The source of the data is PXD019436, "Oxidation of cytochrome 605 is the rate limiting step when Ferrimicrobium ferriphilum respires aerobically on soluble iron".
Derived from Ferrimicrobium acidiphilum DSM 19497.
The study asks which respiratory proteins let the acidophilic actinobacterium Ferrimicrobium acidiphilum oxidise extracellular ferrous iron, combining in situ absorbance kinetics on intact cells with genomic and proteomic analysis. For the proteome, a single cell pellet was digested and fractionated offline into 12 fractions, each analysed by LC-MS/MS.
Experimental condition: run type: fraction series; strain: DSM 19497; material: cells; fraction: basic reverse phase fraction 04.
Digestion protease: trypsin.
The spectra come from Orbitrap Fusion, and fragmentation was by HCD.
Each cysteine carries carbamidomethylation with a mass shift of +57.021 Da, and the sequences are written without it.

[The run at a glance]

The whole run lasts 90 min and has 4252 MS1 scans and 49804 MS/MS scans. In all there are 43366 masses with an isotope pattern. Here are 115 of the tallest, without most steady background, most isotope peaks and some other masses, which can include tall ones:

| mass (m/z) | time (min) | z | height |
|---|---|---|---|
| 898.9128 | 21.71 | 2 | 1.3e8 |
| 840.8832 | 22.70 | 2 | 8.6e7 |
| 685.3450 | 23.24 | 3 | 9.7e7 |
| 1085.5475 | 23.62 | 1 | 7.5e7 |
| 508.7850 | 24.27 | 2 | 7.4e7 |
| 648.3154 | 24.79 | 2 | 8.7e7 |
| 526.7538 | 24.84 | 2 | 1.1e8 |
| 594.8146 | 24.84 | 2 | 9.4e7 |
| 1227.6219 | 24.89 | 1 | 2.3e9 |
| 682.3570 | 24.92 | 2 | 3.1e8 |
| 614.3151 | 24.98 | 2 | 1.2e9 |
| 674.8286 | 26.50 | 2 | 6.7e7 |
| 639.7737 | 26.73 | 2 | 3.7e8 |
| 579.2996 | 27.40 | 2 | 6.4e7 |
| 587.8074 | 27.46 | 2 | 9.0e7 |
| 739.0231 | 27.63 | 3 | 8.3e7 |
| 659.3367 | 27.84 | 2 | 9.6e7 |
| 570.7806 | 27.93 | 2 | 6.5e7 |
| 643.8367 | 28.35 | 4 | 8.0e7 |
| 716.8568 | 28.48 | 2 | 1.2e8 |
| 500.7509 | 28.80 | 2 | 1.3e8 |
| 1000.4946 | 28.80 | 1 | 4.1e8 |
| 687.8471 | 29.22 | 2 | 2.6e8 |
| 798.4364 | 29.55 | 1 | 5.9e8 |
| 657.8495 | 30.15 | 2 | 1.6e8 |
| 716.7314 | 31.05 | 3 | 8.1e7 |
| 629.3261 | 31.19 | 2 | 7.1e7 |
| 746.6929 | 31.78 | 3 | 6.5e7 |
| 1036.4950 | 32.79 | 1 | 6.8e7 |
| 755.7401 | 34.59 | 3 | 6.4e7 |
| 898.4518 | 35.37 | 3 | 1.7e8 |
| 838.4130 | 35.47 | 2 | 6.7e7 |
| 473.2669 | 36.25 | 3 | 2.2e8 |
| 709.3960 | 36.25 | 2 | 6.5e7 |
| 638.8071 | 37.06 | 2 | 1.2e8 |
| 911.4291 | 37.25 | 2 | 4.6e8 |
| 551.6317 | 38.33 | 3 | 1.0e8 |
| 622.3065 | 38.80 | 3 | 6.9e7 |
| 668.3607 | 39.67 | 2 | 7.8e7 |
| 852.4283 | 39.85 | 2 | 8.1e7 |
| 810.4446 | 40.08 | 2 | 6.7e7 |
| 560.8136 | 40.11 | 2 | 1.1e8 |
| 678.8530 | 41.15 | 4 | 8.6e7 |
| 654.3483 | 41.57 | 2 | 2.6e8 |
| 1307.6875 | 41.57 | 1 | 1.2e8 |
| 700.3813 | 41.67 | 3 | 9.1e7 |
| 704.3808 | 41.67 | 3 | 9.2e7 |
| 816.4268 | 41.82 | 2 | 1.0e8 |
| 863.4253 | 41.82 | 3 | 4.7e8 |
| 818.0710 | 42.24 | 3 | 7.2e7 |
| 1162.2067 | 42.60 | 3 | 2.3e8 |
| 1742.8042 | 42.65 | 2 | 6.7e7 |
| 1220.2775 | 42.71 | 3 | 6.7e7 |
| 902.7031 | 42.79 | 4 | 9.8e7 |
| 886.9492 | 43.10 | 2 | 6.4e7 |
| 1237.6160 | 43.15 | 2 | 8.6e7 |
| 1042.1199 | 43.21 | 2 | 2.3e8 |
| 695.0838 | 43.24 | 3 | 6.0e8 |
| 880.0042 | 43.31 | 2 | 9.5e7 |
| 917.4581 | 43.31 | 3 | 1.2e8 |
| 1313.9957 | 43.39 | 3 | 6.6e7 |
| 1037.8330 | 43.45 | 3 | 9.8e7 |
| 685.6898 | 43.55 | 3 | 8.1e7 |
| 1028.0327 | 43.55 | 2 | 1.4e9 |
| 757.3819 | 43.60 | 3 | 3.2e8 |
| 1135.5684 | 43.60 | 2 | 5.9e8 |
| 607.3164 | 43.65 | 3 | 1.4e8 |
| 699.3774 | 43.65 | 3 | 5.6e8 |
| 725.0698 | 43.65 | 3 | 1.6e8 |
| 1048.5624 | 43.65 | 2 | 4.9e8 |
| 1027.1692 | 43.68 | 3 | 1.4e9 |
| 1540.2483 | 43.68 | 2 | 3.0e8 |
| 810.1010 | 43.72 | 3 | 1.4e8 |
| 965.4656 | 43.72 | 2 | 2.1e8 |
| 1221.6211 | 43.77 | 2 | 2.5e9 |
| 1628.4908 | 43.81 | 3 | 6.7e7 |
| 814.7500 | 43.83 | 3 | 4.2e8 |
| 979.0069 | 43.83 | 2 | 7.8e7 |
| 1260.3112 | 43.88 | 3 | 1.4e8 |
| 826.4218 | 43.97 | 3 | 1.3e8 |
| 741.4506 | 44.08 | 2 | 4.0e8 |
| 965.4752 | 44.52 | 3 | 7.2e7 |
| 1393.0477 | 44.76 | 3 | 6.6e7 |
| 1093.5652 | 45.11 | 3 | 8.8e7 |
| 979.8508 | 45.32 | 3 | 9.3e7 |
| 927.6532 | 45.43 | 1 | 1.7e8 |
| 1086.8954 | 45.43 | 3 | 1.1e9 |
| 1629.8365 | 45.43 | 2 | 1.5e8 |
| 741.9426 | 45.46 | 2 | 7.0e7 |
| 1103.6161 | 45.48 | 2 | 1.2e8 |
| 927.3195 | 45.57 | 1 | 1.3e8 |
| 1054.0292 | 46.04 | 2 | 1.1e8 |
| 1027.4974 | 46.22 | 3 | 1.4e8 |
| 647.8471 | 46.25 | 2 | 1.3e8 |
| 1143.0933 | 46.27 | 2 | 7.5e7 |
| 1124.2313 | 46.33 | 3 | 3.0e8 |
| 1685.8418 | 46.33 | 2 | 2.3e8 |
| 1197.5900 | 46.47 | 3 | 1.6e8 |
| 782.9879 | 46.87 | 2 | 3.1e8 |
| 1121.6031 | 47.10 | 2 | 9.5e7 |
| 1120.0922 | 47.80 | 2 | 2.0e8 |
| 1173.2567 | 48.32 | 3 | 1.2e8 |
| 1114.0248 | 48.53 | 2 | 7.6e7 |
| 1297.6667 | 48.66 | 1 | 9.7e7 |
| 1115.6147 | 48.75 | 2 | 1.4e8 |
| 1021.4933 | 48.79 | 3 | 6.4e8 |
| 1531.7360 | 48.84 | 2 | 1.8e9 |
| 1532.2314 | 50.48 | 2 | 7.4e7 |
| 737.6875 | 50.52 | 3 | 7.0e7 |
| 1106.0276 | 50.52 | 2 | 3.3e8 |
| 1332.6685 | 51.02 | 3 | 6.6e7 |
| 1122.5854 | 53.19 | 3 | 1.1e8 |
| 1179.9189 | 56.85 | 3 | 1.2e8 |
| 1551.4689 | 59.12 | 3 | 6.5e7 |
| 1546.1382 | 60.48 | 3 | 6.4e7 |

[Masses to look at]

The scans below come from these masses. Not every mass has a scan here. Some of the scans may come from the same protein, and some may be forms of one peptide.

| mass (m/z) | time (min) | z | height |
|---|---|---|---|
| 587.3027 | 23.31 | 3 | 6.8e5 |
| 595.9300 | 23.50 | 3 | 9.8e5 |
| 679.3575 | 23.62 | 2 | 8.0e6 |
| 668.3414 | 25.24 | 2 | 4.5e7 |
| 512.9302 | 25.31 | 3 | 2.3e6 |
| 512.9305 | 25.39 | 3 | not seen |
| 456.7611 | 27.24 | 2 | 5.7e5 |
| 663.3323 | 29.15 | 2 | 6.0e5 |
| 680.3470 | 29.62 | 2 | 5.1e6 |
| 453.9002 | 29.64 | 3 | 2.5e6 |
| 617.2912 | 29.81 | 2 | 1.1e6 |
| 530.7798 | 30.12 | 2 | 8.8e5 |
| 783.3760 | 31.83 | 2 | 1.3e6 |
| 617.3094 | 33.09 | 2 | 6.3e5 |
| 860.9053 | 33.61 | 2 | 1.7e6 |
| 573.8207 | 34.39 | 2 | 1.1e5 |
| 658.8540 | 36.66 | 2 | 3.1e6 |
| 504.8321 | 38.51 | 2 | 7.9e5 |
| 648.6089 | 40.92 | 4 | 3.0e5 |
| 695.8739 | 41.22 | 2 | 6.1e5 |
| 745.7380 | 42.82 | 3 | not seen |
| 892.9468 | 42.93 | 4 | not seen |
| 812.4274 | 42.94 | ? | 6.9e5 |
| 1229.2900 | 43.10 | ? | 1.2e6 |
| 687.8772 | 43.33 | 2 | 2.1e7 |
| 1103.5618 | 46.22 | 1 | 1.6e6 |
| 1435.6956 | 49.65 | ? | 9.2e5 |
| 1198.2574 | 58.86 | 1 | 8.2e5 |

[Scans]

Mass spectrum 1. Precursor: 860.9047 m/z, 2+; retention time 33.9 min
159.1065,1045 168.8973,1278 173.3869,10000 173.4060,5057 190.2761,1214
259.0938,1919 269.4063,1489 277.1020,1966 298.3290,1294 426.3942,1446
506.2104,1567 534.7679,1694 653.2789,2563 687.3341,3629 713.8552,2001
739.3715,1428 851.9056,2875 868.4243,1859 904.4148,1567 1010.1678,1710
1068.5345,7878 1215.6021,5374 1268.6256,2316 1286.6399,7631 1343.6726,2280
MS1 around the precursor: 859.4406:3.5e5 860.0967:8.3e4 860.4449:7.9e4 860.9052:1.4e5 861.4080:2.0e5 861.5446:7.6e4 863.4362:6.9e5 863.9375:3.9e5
ID: ERPEQVESIFAGTEE
Confidence: 0.99
Could also be: n/a
Source protein: Adenosylhomocysteinase (ahcY, A0A0D8FXT6)
Assignments:
259.09 → y2-H2O
277.10 → y2
506.21 → y5
534.77 → b9++
653.28 → y6
713.86 → b13-H2O++
739.37 → b6
851.91 → precursor-H2O++
868.42 → b7
1068.53 → b9
1215.60 → b10
1268.63 → b11-H2O
1286.64 → b11
1343.67 → b12

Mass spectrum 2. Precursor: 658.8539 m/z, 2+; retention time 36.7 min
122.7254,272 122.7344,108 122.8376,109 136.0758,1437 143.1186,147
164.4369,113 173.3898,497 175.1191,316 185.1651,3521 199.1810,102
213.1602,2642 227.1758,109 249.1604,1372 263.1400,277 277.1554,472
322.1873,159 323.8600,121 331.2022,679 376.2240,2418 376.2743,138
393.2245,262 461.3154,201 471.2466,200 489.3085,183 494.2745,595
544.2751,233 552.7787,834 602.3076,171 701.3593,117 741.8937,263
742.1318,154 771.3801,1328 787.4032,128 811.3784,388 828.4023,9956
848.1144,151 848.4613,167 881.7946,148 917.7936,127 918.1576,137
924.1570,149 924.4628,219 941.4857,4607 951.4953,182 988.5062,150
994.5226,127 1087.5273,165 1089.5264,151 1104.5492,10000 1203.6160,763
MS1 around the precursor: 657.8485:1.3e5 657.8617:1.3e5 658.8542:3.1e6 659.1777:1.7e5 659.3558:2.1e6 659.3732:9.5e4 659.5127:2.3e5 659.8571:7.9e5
ID: IVYLGNYTAFR
Confidence: 0.99
Could also be: n/a
Source protein: Lipid II isoglutaminyl synthase (glutamine-hydrolyzing) subunit MurT (murC1, A0A0D8FTW2)
Assignments:
136.08 → imm Y
175.12 → y1
185.17 → a2
213.16 → b2
249.16 → int. YL-CO
263.14 → int. VY
277.16 → int. YL
322.19 → y2
376.22 → b3
393.22 → y3
461.32 → a4
471.25 → y8++
489.31 → b4
494.27 → y4
552.78 → y9++
602.31 → y10++
771.38 → y6
811.38 → y7-NH3
828.40 → y7
924.46 → y8-NH3
941.49 → y8
1087.53 → y9-NH3
1104.55 → y9
1203.62 → y10

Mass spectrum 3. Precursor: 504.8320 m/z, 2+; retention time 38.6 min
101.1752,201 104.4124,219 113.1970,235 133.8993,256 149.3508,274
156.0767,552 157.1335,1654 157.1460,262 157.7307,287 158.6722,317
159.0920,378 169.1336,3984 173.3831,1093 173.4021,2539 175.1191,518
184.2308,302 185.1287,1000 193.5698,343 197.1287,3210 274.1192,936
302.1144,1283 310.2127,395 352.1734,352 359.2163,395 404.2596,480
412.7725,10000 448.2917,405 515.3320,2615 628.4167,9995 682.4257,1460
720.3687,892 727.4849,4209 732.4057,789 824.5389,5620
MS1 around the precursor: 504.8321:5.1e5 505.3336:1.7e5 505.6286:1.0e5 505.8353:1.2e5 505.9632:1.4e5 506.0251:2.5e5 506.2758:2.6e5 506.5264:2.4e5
ID: LAPVINLLR
Confidence: 0.99
Could also be: n/a
Source protein: UDP-N-acetylglucosamine 2-epimerase (non-hydrolyzing) (mnaA, A0A0D8FQX2)
Assignments:
157.13 → a2
169.13 → int. PV-CO
175.12 → y1
185.13 → b2
197.13 → int. PV
310.21 → int. PVI
404.26 → y7-NH3++
412.77 → y7++
448.29 → y8++
515.33 → y4
628.42 → y5
727.48 → y6
824.54 → y7

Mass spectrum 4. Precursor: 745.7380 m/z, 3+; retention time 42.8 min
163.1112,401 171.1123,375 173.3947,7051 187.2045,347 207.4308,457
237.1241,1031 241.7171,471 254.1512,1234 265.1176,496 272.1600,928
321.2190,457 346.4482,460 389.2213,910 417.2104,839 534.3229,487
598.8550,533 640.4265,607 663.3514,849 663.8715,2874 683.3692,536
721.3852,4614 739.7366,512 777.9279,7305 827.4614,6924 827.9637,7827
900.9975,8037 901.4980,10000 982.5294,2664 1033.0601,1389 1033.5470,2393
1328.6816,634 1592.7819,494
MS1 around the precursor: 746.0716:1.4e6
ID: GLTYFVLDMQAAGVEVRPLR
Confidence: 0.90
Could also be: n/a
Source protein: Acyl-CoA dehydrogenase (acdA2, A0A0D8FYM8)
Assignments:
171.11 → b2
237.12 → int. TY-CO
254.15 → b3-H2O
265.12 → int. TY
272.16 → b3
417.21 → b4-H2O
534.32 → y10++
640.43 → y5
663.35 → b6-H2O
663.87 → y12++
721.39 → y13++
739.74 → precursor-H2O+++
777.93 → y14++
827.46 → y15++
827.96 → y15++ iso1
901.00 → y16++
901.50 → y16++ iso1
982.53 → y17++
1033.06 → y18++

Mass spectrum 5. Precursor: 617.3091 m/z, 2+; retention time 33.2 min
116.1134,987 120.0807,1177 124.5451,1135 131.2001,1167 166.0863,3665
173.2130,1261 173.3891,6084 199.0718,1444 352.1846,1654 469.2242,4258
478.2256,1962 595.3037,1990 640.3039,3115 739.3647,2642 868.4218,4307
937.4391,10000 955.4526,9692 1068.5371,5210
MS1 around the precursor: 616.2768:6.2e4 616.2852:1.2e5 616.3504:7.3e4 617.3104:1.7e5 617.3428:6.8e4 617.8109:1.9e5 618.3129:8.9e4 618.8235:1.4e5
Relative to scan 1, this peptide measures about 487.19 Da lighter. The peaks in common include that scan's b6, b7 and b9. Shifted by that mass: that scan's y6 to 166.09 (y1 here).
ID: ERPEQVESIF
Confidence: 0.99
Could also be: n/a
Source protein: Adenosylhomocysteinase (ahcY, A0A0D8FXT6)
Assignments:
120.08 → imm F
166.09 → y1
469.22 → b8-H2O++
478.23 → b8++
640.30 → b5
739.36 → b6
868.42 → b7
937.44 → b8-H2O
955.45 → b8
1068.54 → b9

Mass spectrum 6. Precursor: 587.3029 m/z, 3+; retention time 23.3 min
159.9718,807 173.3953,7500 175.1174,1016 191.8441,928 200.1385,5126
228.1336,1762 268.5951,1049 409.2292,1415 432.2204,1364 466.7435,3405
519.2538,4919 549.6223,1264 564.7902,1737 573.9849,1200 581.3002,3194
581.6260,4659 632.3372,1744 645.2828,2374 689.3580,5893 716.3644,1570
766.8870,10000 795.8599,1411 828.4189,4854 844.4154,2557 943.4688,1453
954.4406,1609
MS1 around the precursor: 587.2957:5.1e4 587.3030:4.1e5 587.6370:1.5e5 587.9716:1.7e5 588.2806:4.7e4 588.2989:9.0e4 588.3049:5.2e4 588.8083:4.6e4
ID: NLTIRDN(+0.98)DKGLSAGER
Confidence: 0.99
Could also be: n/a
Source protein: RNA polymerase-binding transcription factor CarD (carD, A0A0D8FXJ4)
Assignments:
175.12 → y1
200.14 → a2
228.13 → b2
409.23 → y8++
432.22 → y4
466.74 → y9++
519.25 → y5
564.79 → b10++
581.30 → precursor-H2O+++
581.63 → precursor-NH3+++
632.34 → y6
689.36 → y7
716.36 → y13++
766.89 → y14++
828.42 → b7

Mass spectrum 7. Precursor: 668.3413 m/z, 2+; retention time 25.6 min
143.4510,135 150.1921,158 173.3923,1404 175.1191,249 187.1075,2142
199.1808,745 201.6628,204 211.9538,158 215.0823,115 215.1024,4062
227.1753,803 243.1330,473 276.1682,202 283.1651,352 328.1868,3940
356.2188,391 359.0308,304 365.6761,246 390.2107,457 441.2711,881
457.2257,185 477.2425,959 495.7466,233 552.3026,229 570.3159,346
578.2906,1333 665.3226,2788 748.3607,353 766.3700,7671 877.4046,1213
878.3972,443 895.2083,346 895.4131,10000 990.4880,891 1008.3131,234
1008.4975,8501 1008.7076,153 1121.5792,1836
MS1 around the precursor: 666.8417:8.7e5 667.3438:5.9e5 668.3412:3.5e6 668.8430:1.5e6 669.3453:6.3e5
ID: DVILETSTSNTR
Confidence: 0.99
Could also be: n/a
Source protein: Cysteine-rich secretory protein family protein (FEAC_13360, A0A0D8FV72)
Assignments:
175.12 → y1
187.11 → a2
199.18 → int. IL-CO
215.10 → b2
227.18 → int. IL
243.13 → int. LE
276.17 → y2
328.19 → b3
356.22 → int. ILE
390.21 → y3
441.27 → b4
477.24 → y4
495.75 → y9-H2O++
552.30 → b5-H2O
570.32 → b5
578.29 → y5
665.32 → y6
748.36 → y7-H2O
766.37 → y7
877.40 → y8-H2O
895.41 → y8
990.49 → y9-H2O
1008.50 → y9
1121.58 → y10

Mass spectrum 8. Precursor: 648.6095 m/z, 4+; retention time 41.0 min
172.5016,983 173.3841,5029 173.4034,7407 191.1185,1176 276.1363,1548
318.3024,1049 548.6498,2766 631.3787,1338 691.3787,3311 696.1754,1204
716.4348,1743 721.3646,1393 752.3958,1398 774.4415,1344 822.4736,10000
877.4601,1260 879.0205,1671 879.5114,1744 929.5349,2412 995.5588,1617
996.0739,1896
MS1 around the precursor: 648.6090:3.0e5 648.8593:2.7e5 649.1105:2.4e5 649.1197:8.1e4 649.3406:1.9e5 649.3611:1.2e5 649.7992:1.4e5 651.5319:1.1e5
ID: AFGVEVMTLPDGLVIHGGLRPGSLR
Confidence: 0.90
Could also be: n/a
Source protein: 3-phosphoshikimate 1-carboxyvinyltransferase (aroA1, A0A0D8FSU7)
Assignments:
191.12 → a2
276.14 → b3
548.65 → y16+++
631.38 → y12++
716.43 → y14++
822.47 → y16++
879.02 → y17++
929.53 → y18++

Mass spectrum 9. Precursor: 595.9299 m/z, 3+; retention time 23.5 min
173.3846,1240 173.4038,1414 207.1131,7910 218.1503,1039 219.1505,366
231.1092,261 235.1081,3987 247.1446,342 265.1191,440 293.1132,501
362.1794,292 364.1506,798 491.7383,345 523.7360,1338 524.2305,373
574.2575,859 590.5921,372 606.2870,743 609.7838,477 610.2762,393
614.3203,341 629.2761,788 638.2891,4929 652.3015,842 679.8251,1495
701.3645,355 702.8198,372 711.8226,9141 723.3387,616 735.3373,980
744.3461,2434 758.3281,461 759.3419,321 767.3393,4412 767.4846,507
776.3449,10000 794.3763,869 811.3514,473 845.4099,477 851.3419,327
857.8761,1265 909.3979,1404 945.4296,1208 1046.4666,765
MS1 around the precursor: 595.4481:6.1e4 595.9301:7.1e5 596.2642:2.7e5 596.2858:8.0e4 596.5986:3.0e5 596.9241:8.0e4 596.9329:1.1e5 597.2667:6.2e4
ID: AYEFGATHDAASM(+15.99)AEAK
Confidence: 0.99
Could also be: n/a
Source protein: Putative alcohol dehydrogenase D (adhD, A0A0D8FUA1)
Assignments:
207.11 → a2
218.15 → y2
235.11 → b2
265.12 → int. YE-CO
293.11 → int. YE
364.15 → b3
491.74 → y10-CH4SO++
523.74 → y10++
574.26 → y11++
606.29 → y13-CH4SO++
609.78 → y12++
629.28 → y13-H2O++
638.29 → y13++
652.30 → y6
679.83 → y14-CH4SO++
702.82 → y14-H2O++
711.82 → y14++
723.34 → y7
744.35 → y15-CH4SO++
767.34 → y15-H2O++
776.34 → y15++
794.38 → y8
845.41 → y9-CH4SO
857.88 → y16++
909.40 → y9
1046.47 → y10

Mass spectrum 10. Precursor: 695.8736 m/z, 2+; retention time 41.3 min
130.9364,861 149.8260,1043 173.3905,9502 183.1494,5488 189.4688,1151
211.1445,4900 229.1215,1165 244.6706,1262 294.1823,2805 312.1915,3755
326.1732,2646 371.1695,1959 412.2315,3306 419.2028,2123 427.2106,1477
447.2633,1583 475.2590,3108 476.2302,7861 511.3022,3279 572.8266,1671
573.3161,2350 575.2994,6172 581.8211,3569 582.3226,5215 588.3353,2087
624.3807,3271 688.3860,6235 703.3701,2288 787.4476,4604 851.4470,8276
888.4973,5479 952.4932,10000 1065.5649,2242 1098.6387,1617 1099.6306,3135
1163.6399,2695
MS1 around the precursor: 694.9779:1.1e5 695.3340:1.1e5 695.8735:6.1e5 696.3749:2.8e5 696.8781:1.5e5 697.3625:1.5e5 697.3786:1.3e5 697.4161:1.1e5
ID: IDPLTYIVGPM(+15.99)R
Confidence: 0.99
Could also be: n/a
Source protein: Transport permease protein (ybhR, A0A0D8FQ00)
Assignments:
183.15 → int. PL-CO
211.14 → int. PL
229.12 → b2
294.18 → int. PLT-H2O
312.19 → int. PLT
326.17 → b3
412.23 → y4-CH4SO
419.20 → y3
475.26 → int. PLTY
476.23 → y4
511.30 → y5-CH4SO
573.32 → y10-NH3++
575.30 → y5
581.82 → y10++
624.38 → y6-CH4SO
688.39 → y6
703.37 → b6
787.45 → y7-CH4SO
851.45 → y7
888.50 → y8-CH4SO
952.49 → y8
1065.56 → y9
1098.64 → y10-CH4SO

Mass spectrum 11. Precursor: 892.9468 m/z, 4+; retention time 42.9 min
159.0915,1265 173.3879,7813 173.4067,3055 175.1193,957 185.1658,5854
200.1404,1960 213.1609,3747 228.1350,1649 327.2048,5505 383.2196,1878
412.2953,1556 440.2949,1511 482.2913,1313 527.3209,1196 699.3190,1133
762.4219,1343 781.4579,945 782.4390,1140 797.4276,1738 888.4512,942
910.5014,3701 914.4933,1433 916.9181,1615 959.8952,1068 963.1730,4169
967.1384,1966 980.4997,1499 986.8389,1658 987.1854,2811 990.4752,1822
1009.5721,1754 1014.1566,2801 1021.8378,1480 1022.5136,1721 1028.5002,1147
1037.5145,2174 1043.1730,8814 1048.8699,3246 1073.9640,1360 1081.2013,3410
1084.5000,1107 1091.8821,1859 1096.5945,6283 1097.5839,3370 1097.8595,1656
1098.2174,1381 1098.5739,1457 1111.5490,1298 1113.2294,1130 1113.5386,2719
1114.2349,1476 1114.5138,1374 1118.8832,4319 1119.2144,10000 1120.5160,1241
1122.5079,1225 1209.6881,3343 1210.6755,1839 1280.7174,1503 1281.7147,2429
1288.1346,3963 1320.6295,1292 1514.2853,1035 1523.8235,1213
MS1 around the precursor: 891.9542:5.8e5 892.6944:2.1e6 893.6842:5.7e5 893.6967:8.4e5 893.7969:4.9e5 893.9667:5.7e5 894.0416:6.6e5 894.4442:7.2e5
ID: LVNLSAAEGHPASVM(+15.99)DMSFANQALSVEWLVAHR with an M+2 precursor
Confidence: 0.85
Could also be: LVNLSAAEGHPASVMDM(+15.99)SFANQALSVEWLVAHR with an M+2 precursor (0.10)
The site of the modification is ambiguous.
Source protein: Adenosylhomocysteinase (ahcY, A0A0D8FXT6)
Assignments (best match):
159.09 → imm W
175.12 → y1
185.17 → a2
200.14 → int. NL-CO
213.16 → b2
228.14 → int. NL
327.20 → b3
383.22 → y3
412.30 → a4
440.29 → b4
482.29 → y4
527.32 → b5
781.46 → y6
797.43 → y14++
910.50 → y7
914.49 → y16++
990.48 → y27+++
1009.57 → y8
1014.16 → y28+++
1028.50 → y18-H2O++
1037.51 → y18++
1043.17 → y29+++
1096.59 → y9
1118.88 → y31+++
1119.21 → y31+++ iso1
1209.69 → y10
1280.72 → y11
1281.71 → y11 iso1
1288.13 → y23++
1320.63 → b26-NH3++

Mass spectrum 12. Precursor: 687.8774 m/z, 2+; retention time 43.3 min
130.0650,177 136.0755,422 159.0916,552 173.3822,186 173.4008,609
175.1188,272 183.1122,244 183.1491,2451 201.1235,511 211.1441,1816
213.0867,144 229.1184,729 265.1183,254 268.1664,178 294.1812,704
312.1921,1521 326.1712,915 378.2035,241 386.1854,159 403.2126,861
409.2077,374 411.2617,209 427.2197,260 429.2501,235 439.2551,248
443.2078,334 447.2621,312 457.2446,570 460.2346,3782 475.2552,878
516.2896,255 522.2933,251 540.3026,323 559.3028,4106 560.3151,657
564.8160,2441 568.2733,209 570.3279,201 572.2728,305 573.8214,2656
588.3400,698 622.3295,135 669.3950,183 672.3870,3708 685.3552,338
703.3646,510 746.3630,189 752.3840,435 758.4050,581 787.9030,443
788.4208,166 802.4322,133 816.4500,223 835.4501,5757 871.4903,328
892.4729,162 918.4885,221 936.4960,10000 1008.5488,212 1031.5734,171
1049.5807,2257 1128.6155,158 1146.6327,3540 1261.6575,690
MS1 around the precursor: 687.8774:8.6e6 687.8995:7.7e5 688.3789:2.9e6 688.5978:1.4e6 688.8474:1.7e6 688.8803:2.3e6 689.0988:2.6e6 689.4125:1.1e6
Against scan 10, this peptide measures about 15.99 Da lighter. The peaks in common include that scan's b2, b3 and b6. Shifted by that mass: scan 10's y3 to 403.21, y4 to 460.23, y5 to 559.30, y6 to 672.39, y7 to 835.45.
ID: IDPLTYIVGPMR
Confidence: 0.99
Could also be: n/a
Source protein: Transport permease protein (ybhR, A0A0D8FQ00)
Assignments:
136.08 → imm Y
175.12 → y1
183.15 → int. PL-CO
201.12 → a2
211.14 → int. PL
213.09 → int. DP
229.12 → b2
265.12 → int. TY
294.18 → int. PLT-H2O
312.19 → int. PLT
326.17 → b3
378.20 → int. LTY
386.19 → y3-NH3
403.21 → y3
411.26 → a4
427.22 → int. DPLT
439.26 → b4
443.21 → y4-NH3
460.23 → y4
475.26 → int. PLTY
516.29 → y9-H2O++
522.29 → b5-H2O
540.30 → b5
559.30 → y5
564.82 → y10-H2O++
573.82 → y10++
588.34 → int. PLTYI
622.33 → y11-H2O++
672.39 → y6
685.36 → b6-H2O
703.36 → b6
816.45 → b7
835.45 → y7
918.49 → y8-H2O
936.50 → y8
1031.57 → y9-H2O
1049.58 → y9
1128.62 → y10-H2O
1146.63 → y10
1261.66 → y11

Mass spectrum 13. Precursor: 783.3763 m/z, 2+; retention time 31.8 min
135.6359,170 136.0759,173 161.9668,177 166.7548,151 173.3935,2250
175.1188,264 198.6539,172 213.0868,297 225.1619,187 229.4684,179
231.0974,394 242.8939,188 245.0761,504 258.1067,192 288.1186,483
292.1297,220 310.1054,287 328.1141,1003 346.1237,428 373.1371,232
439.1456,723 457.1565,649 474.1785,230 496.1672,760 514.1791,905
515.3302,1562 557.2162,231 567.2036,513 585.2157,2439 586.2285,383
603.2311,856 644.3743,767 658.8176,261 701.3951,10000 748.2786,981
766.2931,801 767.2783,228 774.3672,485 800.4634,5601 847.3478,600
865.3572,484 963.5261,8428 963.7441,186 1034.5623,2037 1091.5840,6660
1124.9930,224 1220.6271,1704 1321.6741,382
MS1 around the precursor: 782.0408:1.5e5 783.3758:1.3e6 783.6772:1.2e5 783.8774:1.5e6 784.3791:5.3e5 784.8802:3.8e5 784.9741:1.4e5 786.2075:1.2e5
ID: EN(+0.98)TEGAYVGEGGLLR
Confidence: 0.98
Could also be: n/a
Source protein: 3-isopropylmalate dehydrogenase (leuB, A0A0D8FWL2)
Assignments:
136.08 → imm Y
175.12 → y1
213.09 → int. TE-H2O
231.10 → int. TE
245.08 → b2
258.11 → int. EGA
288.12 → int. TEG
292.13 → int. GAY
328.11 → b3-H2O
346.12 → b3
457.16 → b4-H2O
514.18 → b5-H2O
515.33 → y5
585.22 → b6-H2O
603.23 → b6
644.37 → y6
701.40 → y7
748.28 → b7-H2O
766.29 → b7
774.37 → precursor-H2O++
800.46 → y8
847.35 → b8-H2O
865.36 → b8
963.53 → y9
1034.56 → y10
1091.58 → y11
1220.63 → y12
1321.67 → y13

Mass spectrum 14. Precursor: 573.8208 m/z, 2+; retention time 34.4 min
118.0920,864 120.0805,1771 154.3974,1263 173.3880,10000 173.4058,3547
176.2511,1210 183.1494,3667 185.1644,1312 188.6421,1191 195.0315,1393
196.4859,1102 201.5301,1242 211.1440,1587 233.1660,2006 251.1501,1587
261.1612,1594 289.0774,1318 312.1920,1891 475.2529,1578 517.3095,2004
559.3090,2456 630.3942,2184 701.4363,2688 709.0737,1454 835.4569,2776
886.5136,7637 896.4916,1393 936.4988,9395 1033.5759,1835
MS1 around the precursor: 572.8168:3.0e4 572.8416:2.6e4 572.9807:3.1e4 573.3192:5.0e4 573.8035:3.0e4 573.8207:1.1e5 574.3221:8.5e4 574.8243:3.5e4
Compared with scan 12, the neutral mass is about 228.11 Da lighter. Shared peaks include scan 12's y5, y7 and y8. Shifted by that mass: that scan's b4 to 211.14 (b2 here), b5 to 312.19 (b3 here), b6 to 475.25 (b4 here).
ID: PLTYIVGPMR
Confidence: 0.75
Could also be: n/a
Source protein: Transport permease protein (ybhR, A0A0D8FQ00), if the peptide is right
Assignments:
183.15 → a2
211.14 → b2
312.19 → b3
475.25 → b4
559.31 → y5
835.46 → y7
936.50 → y8

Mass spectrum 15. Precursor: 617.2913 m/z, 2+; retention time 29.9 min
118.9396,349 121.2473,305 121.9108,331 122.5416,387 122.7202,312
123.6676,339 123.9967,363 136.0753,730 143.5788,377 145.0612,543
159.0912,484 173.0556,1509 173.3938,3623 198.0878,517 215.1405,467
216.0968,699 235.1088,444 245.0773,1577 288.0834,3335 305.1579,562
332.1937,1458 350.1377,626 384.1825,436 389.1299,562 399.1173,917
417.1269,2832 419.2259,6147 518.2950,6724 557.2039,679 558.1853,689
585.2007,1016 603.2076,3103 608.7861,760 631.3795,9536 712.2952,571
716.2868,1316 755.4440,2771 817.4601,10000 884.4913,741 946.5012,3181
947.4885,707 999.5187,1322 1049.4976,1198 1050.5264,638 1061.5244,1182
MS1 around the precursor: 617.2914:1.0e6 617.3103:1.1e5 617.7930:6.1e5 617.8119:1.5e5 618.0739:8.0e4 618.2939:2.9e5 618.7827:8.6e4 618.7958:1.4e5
ID: DGDEWIVSGQK
Confidence: 0.99
Could also be: n/a
Source protein: Acyl-CoA dehydrogenase (acdA2, A0A0D8FYM8)
Assignments:
145.06 → a2
159.09 → imm W
173.06 → b2
245.08 → int. DE
288.08 → b3
332.19 → y3
389.13 → a4
399.12 → b4-H2O
417.13 → b4
419.23 → y4
518.30 → y5
585.20 → b5-H2O
603.21 → b5
631.38 → y6
716.29 → b6
817.46 → y7
946.50 → y8
1061.52 → y9

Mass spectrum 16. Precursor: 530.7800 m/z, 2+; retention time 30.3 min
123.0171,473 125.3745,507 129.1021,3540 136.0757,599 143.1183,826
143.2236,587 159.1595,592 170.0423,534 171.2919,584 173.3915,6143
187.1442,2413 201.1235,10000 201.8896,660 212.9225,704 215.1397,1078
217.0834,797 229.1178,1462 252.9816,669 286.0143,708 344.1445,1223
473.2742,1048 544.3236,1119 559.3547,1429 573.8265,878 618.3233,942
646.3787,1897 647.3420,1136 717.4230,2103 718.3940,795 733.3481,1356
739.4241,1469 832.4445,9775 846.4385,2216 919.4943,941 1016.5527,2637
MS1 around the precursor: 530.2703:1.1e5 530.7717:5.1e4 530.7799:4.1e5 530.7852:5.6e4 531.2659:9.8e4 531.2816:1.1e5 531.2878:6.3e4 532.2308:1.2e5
ID: DIDASVAELK
Confidence: 0.99
Could also be: n/a
Source protein: Adenosylhomocysteinase (ahcY, A0A0D8FXT6)
Assignments:
129.10 → y1-H2O
201.12 → a2
229.12 → b2
344.14 → b3
473.27 → y9++
559.35 → y5
646.38 → y6
717.42 → y7
832.44 → y8

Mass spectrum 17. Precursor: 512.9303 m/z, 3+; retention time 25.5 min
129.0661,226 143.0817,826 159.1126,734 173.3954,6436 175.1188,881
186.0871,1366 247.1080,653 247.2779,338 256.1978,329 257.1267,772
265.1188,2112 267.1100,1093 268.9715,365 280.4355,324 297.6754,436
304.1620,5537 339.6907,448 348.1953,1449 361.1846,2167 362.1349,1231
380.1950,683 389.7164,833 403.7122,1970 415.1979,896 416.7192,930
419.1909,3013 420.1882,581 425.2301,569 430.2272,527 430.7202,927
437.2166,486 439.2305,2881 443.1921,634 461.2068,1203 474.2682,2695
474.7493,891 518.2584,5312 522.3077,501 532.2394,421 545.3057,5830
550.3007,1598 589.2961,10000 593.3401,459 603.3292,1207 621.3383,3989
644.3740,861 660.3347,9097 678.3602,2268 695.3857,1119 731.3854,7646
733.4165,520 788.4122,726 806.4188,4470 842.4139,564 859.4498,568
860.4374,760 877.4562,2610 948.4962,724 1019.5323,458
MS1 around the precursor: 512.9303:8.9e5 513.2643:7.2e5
ID: EHLGLAGQAAAVDER
Confidence: 0.99
Could also be: n/a
Source protein: Daunorubicin/doxorubicin resistance ATP-binding protein DrrA (drrA1, A0A0D8FWB1)
Assignments:
129.07 → int. AG
143.08 → int. AA
175.12 → y1
186.09 → int. GQ
257.13 → int. AGQ
267.11 → b2
304.16 → y2
380.20 → b3
403.71 → b8++
419.19 → y3
430.23 → b9-H2O++
430.72 → b9-NH3++
437.22 → b4
439.23 → b9++
474.75 → b10++
518.26 → y4
522.31 → a5
550.30 → b5
589.30 → y5
593.34 → a6
603.33 → b6-H2O
621.34 → b6
660.33 → y6
678.36 → b7
788.41 → b8-H2O
806.42 → b8
859.45 → b9-H2O
860.44 → b9-NH3
877.46 → b9
948.50 → b10
1019.53 → b11

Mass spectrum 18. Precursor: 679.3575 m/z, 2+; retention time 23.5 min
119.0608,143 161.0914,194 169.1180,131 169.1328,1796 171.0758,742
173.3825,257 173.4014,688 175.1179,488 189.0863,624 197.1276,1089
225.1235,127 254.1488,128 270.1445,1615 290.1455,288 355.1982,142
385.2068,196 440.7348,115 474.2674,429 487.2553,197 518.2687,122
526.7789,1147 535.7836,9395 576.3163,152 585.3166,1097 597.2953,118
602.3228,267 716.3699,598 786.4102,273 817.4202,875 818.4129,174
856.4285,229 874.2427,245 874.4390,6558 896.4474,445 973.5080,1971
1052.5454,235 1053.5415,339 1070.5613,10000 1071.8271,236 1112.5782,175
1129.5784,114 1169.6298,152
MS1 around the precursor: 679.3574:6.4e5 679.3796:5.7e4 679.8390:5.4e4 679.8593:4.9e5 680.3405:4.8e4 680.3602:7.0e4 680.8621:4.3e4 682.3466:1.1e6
ID: STVPVGTNQAIDR
Confidence: 0.99
Could also be: n/a
Source protein: UDP-glucose 6-dehydrogenase (tuaD, A0A0D8FUI7)
Assignments:
161.09 → a2
169.13 → int. VP-CO
171.08 → b2-H2O
175.12 → y1
189.09 → b2
197.13 → int. VP
254.15 → int. PVG
270.14 → b3-H2O
290.15 → y2
355.20 → int. PVGT
385.21 → b4
474.27 → y4
487.26 → y9++
526.78 → y10-H2O++
535.78 → y10++
576.32 → y11-H2O++
585.32 → y11++
597.30 → int. PVGTNQ
602.32 → y5
716.37 → y6
817.42 → y7
856.43 → y8-H2O
874.44 → y8
973.51 → y9
1052.55 → y10-H2O
1053.54 → y10-NH3
1070.56 → y10
1169.63 → y11

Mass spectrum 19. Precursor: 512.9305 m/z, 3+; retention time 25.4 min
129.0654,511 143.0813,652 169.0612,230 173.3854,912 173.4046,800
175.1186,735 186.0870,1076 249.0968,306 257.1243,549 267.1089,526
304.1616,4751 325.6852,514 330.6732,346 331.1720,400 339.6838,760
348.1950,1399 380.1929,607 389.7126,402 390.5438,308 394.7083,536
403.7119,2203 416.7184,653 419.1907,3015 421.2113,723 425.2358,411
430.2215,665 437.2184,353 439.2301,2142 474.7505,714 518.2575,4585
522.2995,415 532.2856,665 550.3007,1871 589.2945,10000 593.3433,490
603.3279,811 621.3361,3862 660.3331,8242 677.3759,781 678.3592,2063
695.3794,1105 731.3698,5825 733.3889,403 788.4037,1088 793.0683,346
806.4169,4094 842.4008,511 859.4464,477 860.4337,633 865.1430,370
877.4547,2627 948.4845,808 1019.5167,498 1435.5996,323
Same precursor as scan 17 and at about the same time. Recurring here: that scan's b10, b10++, y1, y2, y3, y4, y5 and y6.
ID: EHLGLAGQAAAVDER
Confidence: 0.99
Could also be: n/a
Source protein: Daunorubicin/doxorubicin resistance ATP-binding protein DrrA (drrA1, A0A0D8FWB1)
Assignments:
129.07 → int. AG
143.08 → int. AA
175.12 → y1
186.09 → int. GQ
249.10 → b2-H2O
257.12 → int. AGQ
267.11 → b2
304.16 → y2
330.67 → y6++
339.68 → b7++
380.19 → b3
394.71 → b8-H2O++
403.71 → b8++
419.19 → y3
421.21 → y8-H2O++
430.22 → y8++
437.22 → b4
439.23 → b9++
474.75 → b10++
518.26 → y4
532.29 → b5-H2O
550.30 → b5
589.29 → y5
593.34 → a6
603.33 → b6-H2O
621.34 → b6
660.33 → y6
678.36 → b7
731.37 → y7
788.40 → b8-H2O
806.42 → b8
842.40 → y8-NH3
859.45 → b9-H2O
860.43 → b9-NH3
877.45 → b9
948.48 → b10

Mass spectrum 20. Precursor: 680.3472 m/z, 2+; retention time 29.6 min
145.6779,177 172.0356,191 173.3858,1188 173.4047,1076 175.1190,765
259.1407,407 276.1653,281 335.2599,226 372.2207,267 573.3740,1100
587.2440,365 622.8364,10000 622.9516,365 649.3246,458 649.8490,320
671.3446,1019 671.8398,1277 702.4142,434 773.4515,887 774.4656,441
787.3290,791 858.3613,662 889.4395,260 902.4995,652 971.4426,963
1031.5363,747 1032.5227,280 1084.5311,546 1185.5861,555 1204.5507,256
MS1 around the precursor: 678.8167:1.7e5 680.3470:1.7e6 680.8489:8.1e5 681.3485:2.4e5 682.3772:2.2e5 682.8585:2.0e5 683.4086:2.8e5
ID: DGREEAEALLTR
Confidence: 0.99
Could also be: n/a
Source protein: Benzoyl-CoA oxygenase component B (boxB, A0A0D8FYF5)
Assignments:
175.12 → y1
259.14 → y2-NH3
276.17 → y2
372.22 → y3-NH3
573.37 → y5
587.24 → b5
622.84 → y11++
671.34 → precursor-H2O++
671.84 → precursor-NH3++
702.41 → y6
773.45 → y7
787.33 → b7
858.36 → b8
902.50 → y8
971.44 → b9
1031.54 → y9
1084.53 → b10
1185.59 → b11

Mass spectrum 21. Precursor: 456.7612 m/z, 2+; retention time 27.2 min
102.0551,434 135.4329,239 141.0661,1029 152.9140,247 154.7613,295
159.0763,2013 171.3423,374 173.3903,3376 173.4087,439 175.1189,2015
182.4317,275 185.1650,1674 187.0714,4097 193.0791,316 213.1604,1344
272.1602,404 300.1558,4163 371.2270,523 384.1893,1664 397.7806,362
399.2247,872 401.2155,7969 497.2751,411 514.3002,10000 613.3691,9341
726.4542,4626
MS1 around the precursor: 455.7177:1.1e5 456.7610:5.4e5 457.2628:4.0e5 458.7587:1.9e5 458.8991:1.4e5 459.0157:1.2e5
ID: GELVIPER
Confidence: 0.99
Could also be: n/a
Source protein: Cna protein B-type domain protein (FEAC_27470, A0A0D8FTC9)
Assignments:
102.06 → imm E
159.08 → a2
175.12 → y1
185.17 → int. LV-CO
187.07 → b2
213.16 → int. LV
272.16 → a3
300.16 → b3
371.23 → a4
384.19 → y3-NH3
399.22 → b4
401.22 → y3
497.28 → y4-NH3
514.30 → y4
613.37 → y5
726.45 → y6

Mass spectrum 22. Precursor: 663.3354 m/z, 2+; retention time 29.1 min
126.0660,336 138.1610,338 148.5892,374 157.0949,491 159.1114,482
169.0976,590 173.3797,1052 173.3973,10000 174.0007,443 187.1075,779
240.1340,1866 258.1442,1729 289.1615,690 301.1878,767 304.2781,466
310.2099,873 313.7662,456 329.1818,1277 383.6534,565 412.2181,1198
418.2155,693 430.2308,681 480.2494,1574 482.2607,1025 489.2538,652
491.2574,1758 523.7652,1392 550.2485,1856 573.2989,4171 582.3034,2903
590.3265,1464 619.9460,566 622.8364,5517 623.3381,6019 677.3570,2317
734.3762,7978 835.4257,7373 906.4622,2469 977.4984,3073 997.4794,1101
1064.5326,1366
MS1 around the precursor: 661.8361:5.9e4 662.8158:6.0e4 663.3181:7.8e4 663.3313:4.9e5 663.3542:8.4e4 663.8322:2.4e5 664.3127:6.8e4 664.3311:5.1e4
ID: unidentified

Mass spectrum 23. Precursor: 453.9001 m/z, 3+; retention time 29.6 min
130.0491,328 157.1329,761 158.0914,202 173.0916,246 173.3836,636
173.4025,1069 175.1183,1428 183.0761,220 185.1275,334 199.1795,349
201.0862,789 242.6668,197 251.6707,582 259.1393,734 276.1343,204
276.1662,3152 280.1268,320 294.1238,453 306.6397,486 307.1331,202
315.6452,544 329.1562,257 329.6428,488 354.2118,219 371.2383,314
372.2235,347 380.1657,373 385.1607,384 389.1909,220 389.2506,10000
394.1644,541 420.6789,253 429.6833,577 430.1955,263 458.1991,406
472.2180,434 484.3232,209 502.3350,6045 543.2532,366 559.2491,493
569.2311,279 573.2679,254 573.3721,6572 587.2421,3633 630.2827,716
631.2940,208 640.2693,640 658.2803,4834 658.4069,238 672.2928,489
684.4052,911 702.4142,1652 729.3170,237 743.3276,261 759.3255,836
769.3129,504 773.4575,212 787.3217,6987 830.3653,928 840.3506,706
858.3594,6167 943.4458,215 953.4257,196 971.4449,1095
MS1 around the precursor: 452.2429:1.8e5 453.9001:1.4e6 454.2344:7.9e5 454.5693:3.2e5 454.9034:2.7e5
The same neutral mass as scan 20, in a different charge state and at about the same time. Shared peaks include that scan's b7, b8, b9, y1, y2, y5, y6 and y7.
ID: DGREEAEALLTR
Confidence: 0.99
Could also be: n/a
Source protein: Benzoyl-CoA oxygenase component B (boxB, A0A0D8FYF5)
Assignments:
157.13 → int. AL-CO
158.09 → y1-NH3
173.09 → int. EA-CO
175.12 → y1
183.08 → int. EA-H2O
185.13 → int. AL
201.09 → int. EA
242.67 → y4-H2O++
251.67 → y4++
259.14 → y2-NH3
276.17 → y2
294.12 → b5++
329.16 → b3
329.64 → b6++
371.24 → y3-H2O
372.22 → y3-NH3
385.16 → b7-H2O++
389.25 → y3
394.16 → b7++
420.68 → b8-H2O++
429.68 → b8++
458.20 → b4
472.22 → int. GREE
484.32 → y4-H2O
502.34 → y4
559.25 → a5
569.23 → b5-H2O
573.37 → y5
587.24 → b5
630.28 → a6
640.27 → b6-H2O
658.28 → b6
684.41 → y6-H2O
702.41 → y6
759.33 → a7
769.31 → b7-H2O
773.46 → y7
787.32 → b7
830.37 → a8
840.35 → b8-H2O
858.36 → b8
943.45 → a9
953.43 → b9-H2O
971.44 → b9

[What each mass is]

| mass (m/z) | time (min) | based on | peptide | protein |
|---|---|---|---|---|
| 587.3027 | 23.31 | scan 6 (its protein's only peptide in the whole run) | NLTIRDN(+0.98)DKGLSAGER | carD (rests on one peptide) |
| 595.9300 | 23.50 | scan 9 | AYEFGATHDAASM(+15.99)AEAK | adhD |
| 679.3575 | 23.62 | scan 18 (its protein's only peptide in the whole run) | STVPVGTNQAIDR | tuaD (rests on one peptide) |
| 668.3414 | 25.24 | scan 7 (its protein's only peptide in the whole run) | DVILETSTSNTR | Cysteine-rich secretory protein family protein (A0A0D8FV72) (rests on one peptide) |
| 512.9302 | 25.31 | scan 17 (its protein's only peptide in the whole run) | EHLGLAGQAAAVDER | drrA1 (rests on one peptide) |
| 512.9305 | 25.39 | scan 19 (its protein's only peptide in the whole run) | EHLGLAGQAAAVDER | drrA1 (rests on one peptide) |
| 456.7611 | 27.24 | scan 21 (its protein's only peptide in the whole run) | GELVIPER | Cna protein B-type domain protein (A0A0D8FTC9) (rests on one peptide) |
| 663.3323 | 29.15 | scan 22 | unlabelled | - |
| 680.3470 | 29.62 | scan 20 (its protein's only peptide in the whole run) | DGREEAEALLTR | boxB (rests on one peptide) |
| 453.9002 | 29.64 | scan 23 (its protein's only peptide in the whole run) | DGREEAEALLTR | boxB (rests on one peptide) |
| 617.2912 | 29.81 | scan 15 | DGDEWIVSGQK | acdA2 |
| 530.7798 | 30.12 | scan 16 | DIDASVAELK | ahcY |
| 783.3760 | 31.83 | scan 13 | EN(+0.98)TEGAYVGEGGLLR | leuB |
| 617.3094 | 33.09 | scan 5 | ERPEQVESIF | ahcY |
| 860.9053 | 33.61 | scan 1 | ERPEQVESIFAGTEE | ahcY |
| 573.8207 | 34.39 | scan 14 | PLTYIVGPMR (uncertain) | ybhR, if the peptide is right |
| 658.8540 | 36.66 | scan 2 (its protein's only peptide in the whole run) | IVYLGNYTAFR | murC1 (rests on one peptide) |
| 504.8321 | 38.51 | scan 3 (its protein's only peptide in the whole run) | LAPVINLLR | mnaA (rests on one peptide) |
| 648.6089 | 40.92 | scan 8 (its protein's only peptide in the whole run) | AFGVEVMTLPDGLVIHGGLRPGSLR | aroA1 (rests on one peptide) |
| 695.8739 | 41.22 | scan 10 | IDPLTYIVGPM(+15.99)R | ybhR |
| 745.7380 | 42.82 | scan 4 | GLTYFVLDMQAAGVEVRPLR | acdA2 |
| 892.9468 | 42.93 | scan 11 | LVNLSAAEGHPASVM(+15.99)DMSFANQALSVEWLVAHR with an M+2 precursor (site uncertain) | ahcY |
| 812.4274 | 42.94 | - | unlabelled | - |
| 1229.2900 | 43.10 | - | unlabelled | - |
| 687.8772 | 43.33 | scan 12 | IDPLTYIVGPMR | ybhR |
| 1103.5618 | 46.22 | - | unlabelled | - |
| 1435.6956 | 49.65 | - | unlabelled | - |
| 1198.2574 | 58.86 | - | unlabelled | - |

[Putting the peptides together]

- Scans 1, 5, 11 and 16: 4 peptides of Adenosylhomocysteinase (ahcY, A0A0D8FXT6). These scans cover residues 136-150, 344-376 and 389-398 of its 425 residues.
- Scans 4 and 15: 2 peptides of Acyl-CoA dehydrogenase (acdA2, A0A0D8FYM8). These scans cover residues 133-143 and 170-189 of its 396 residues.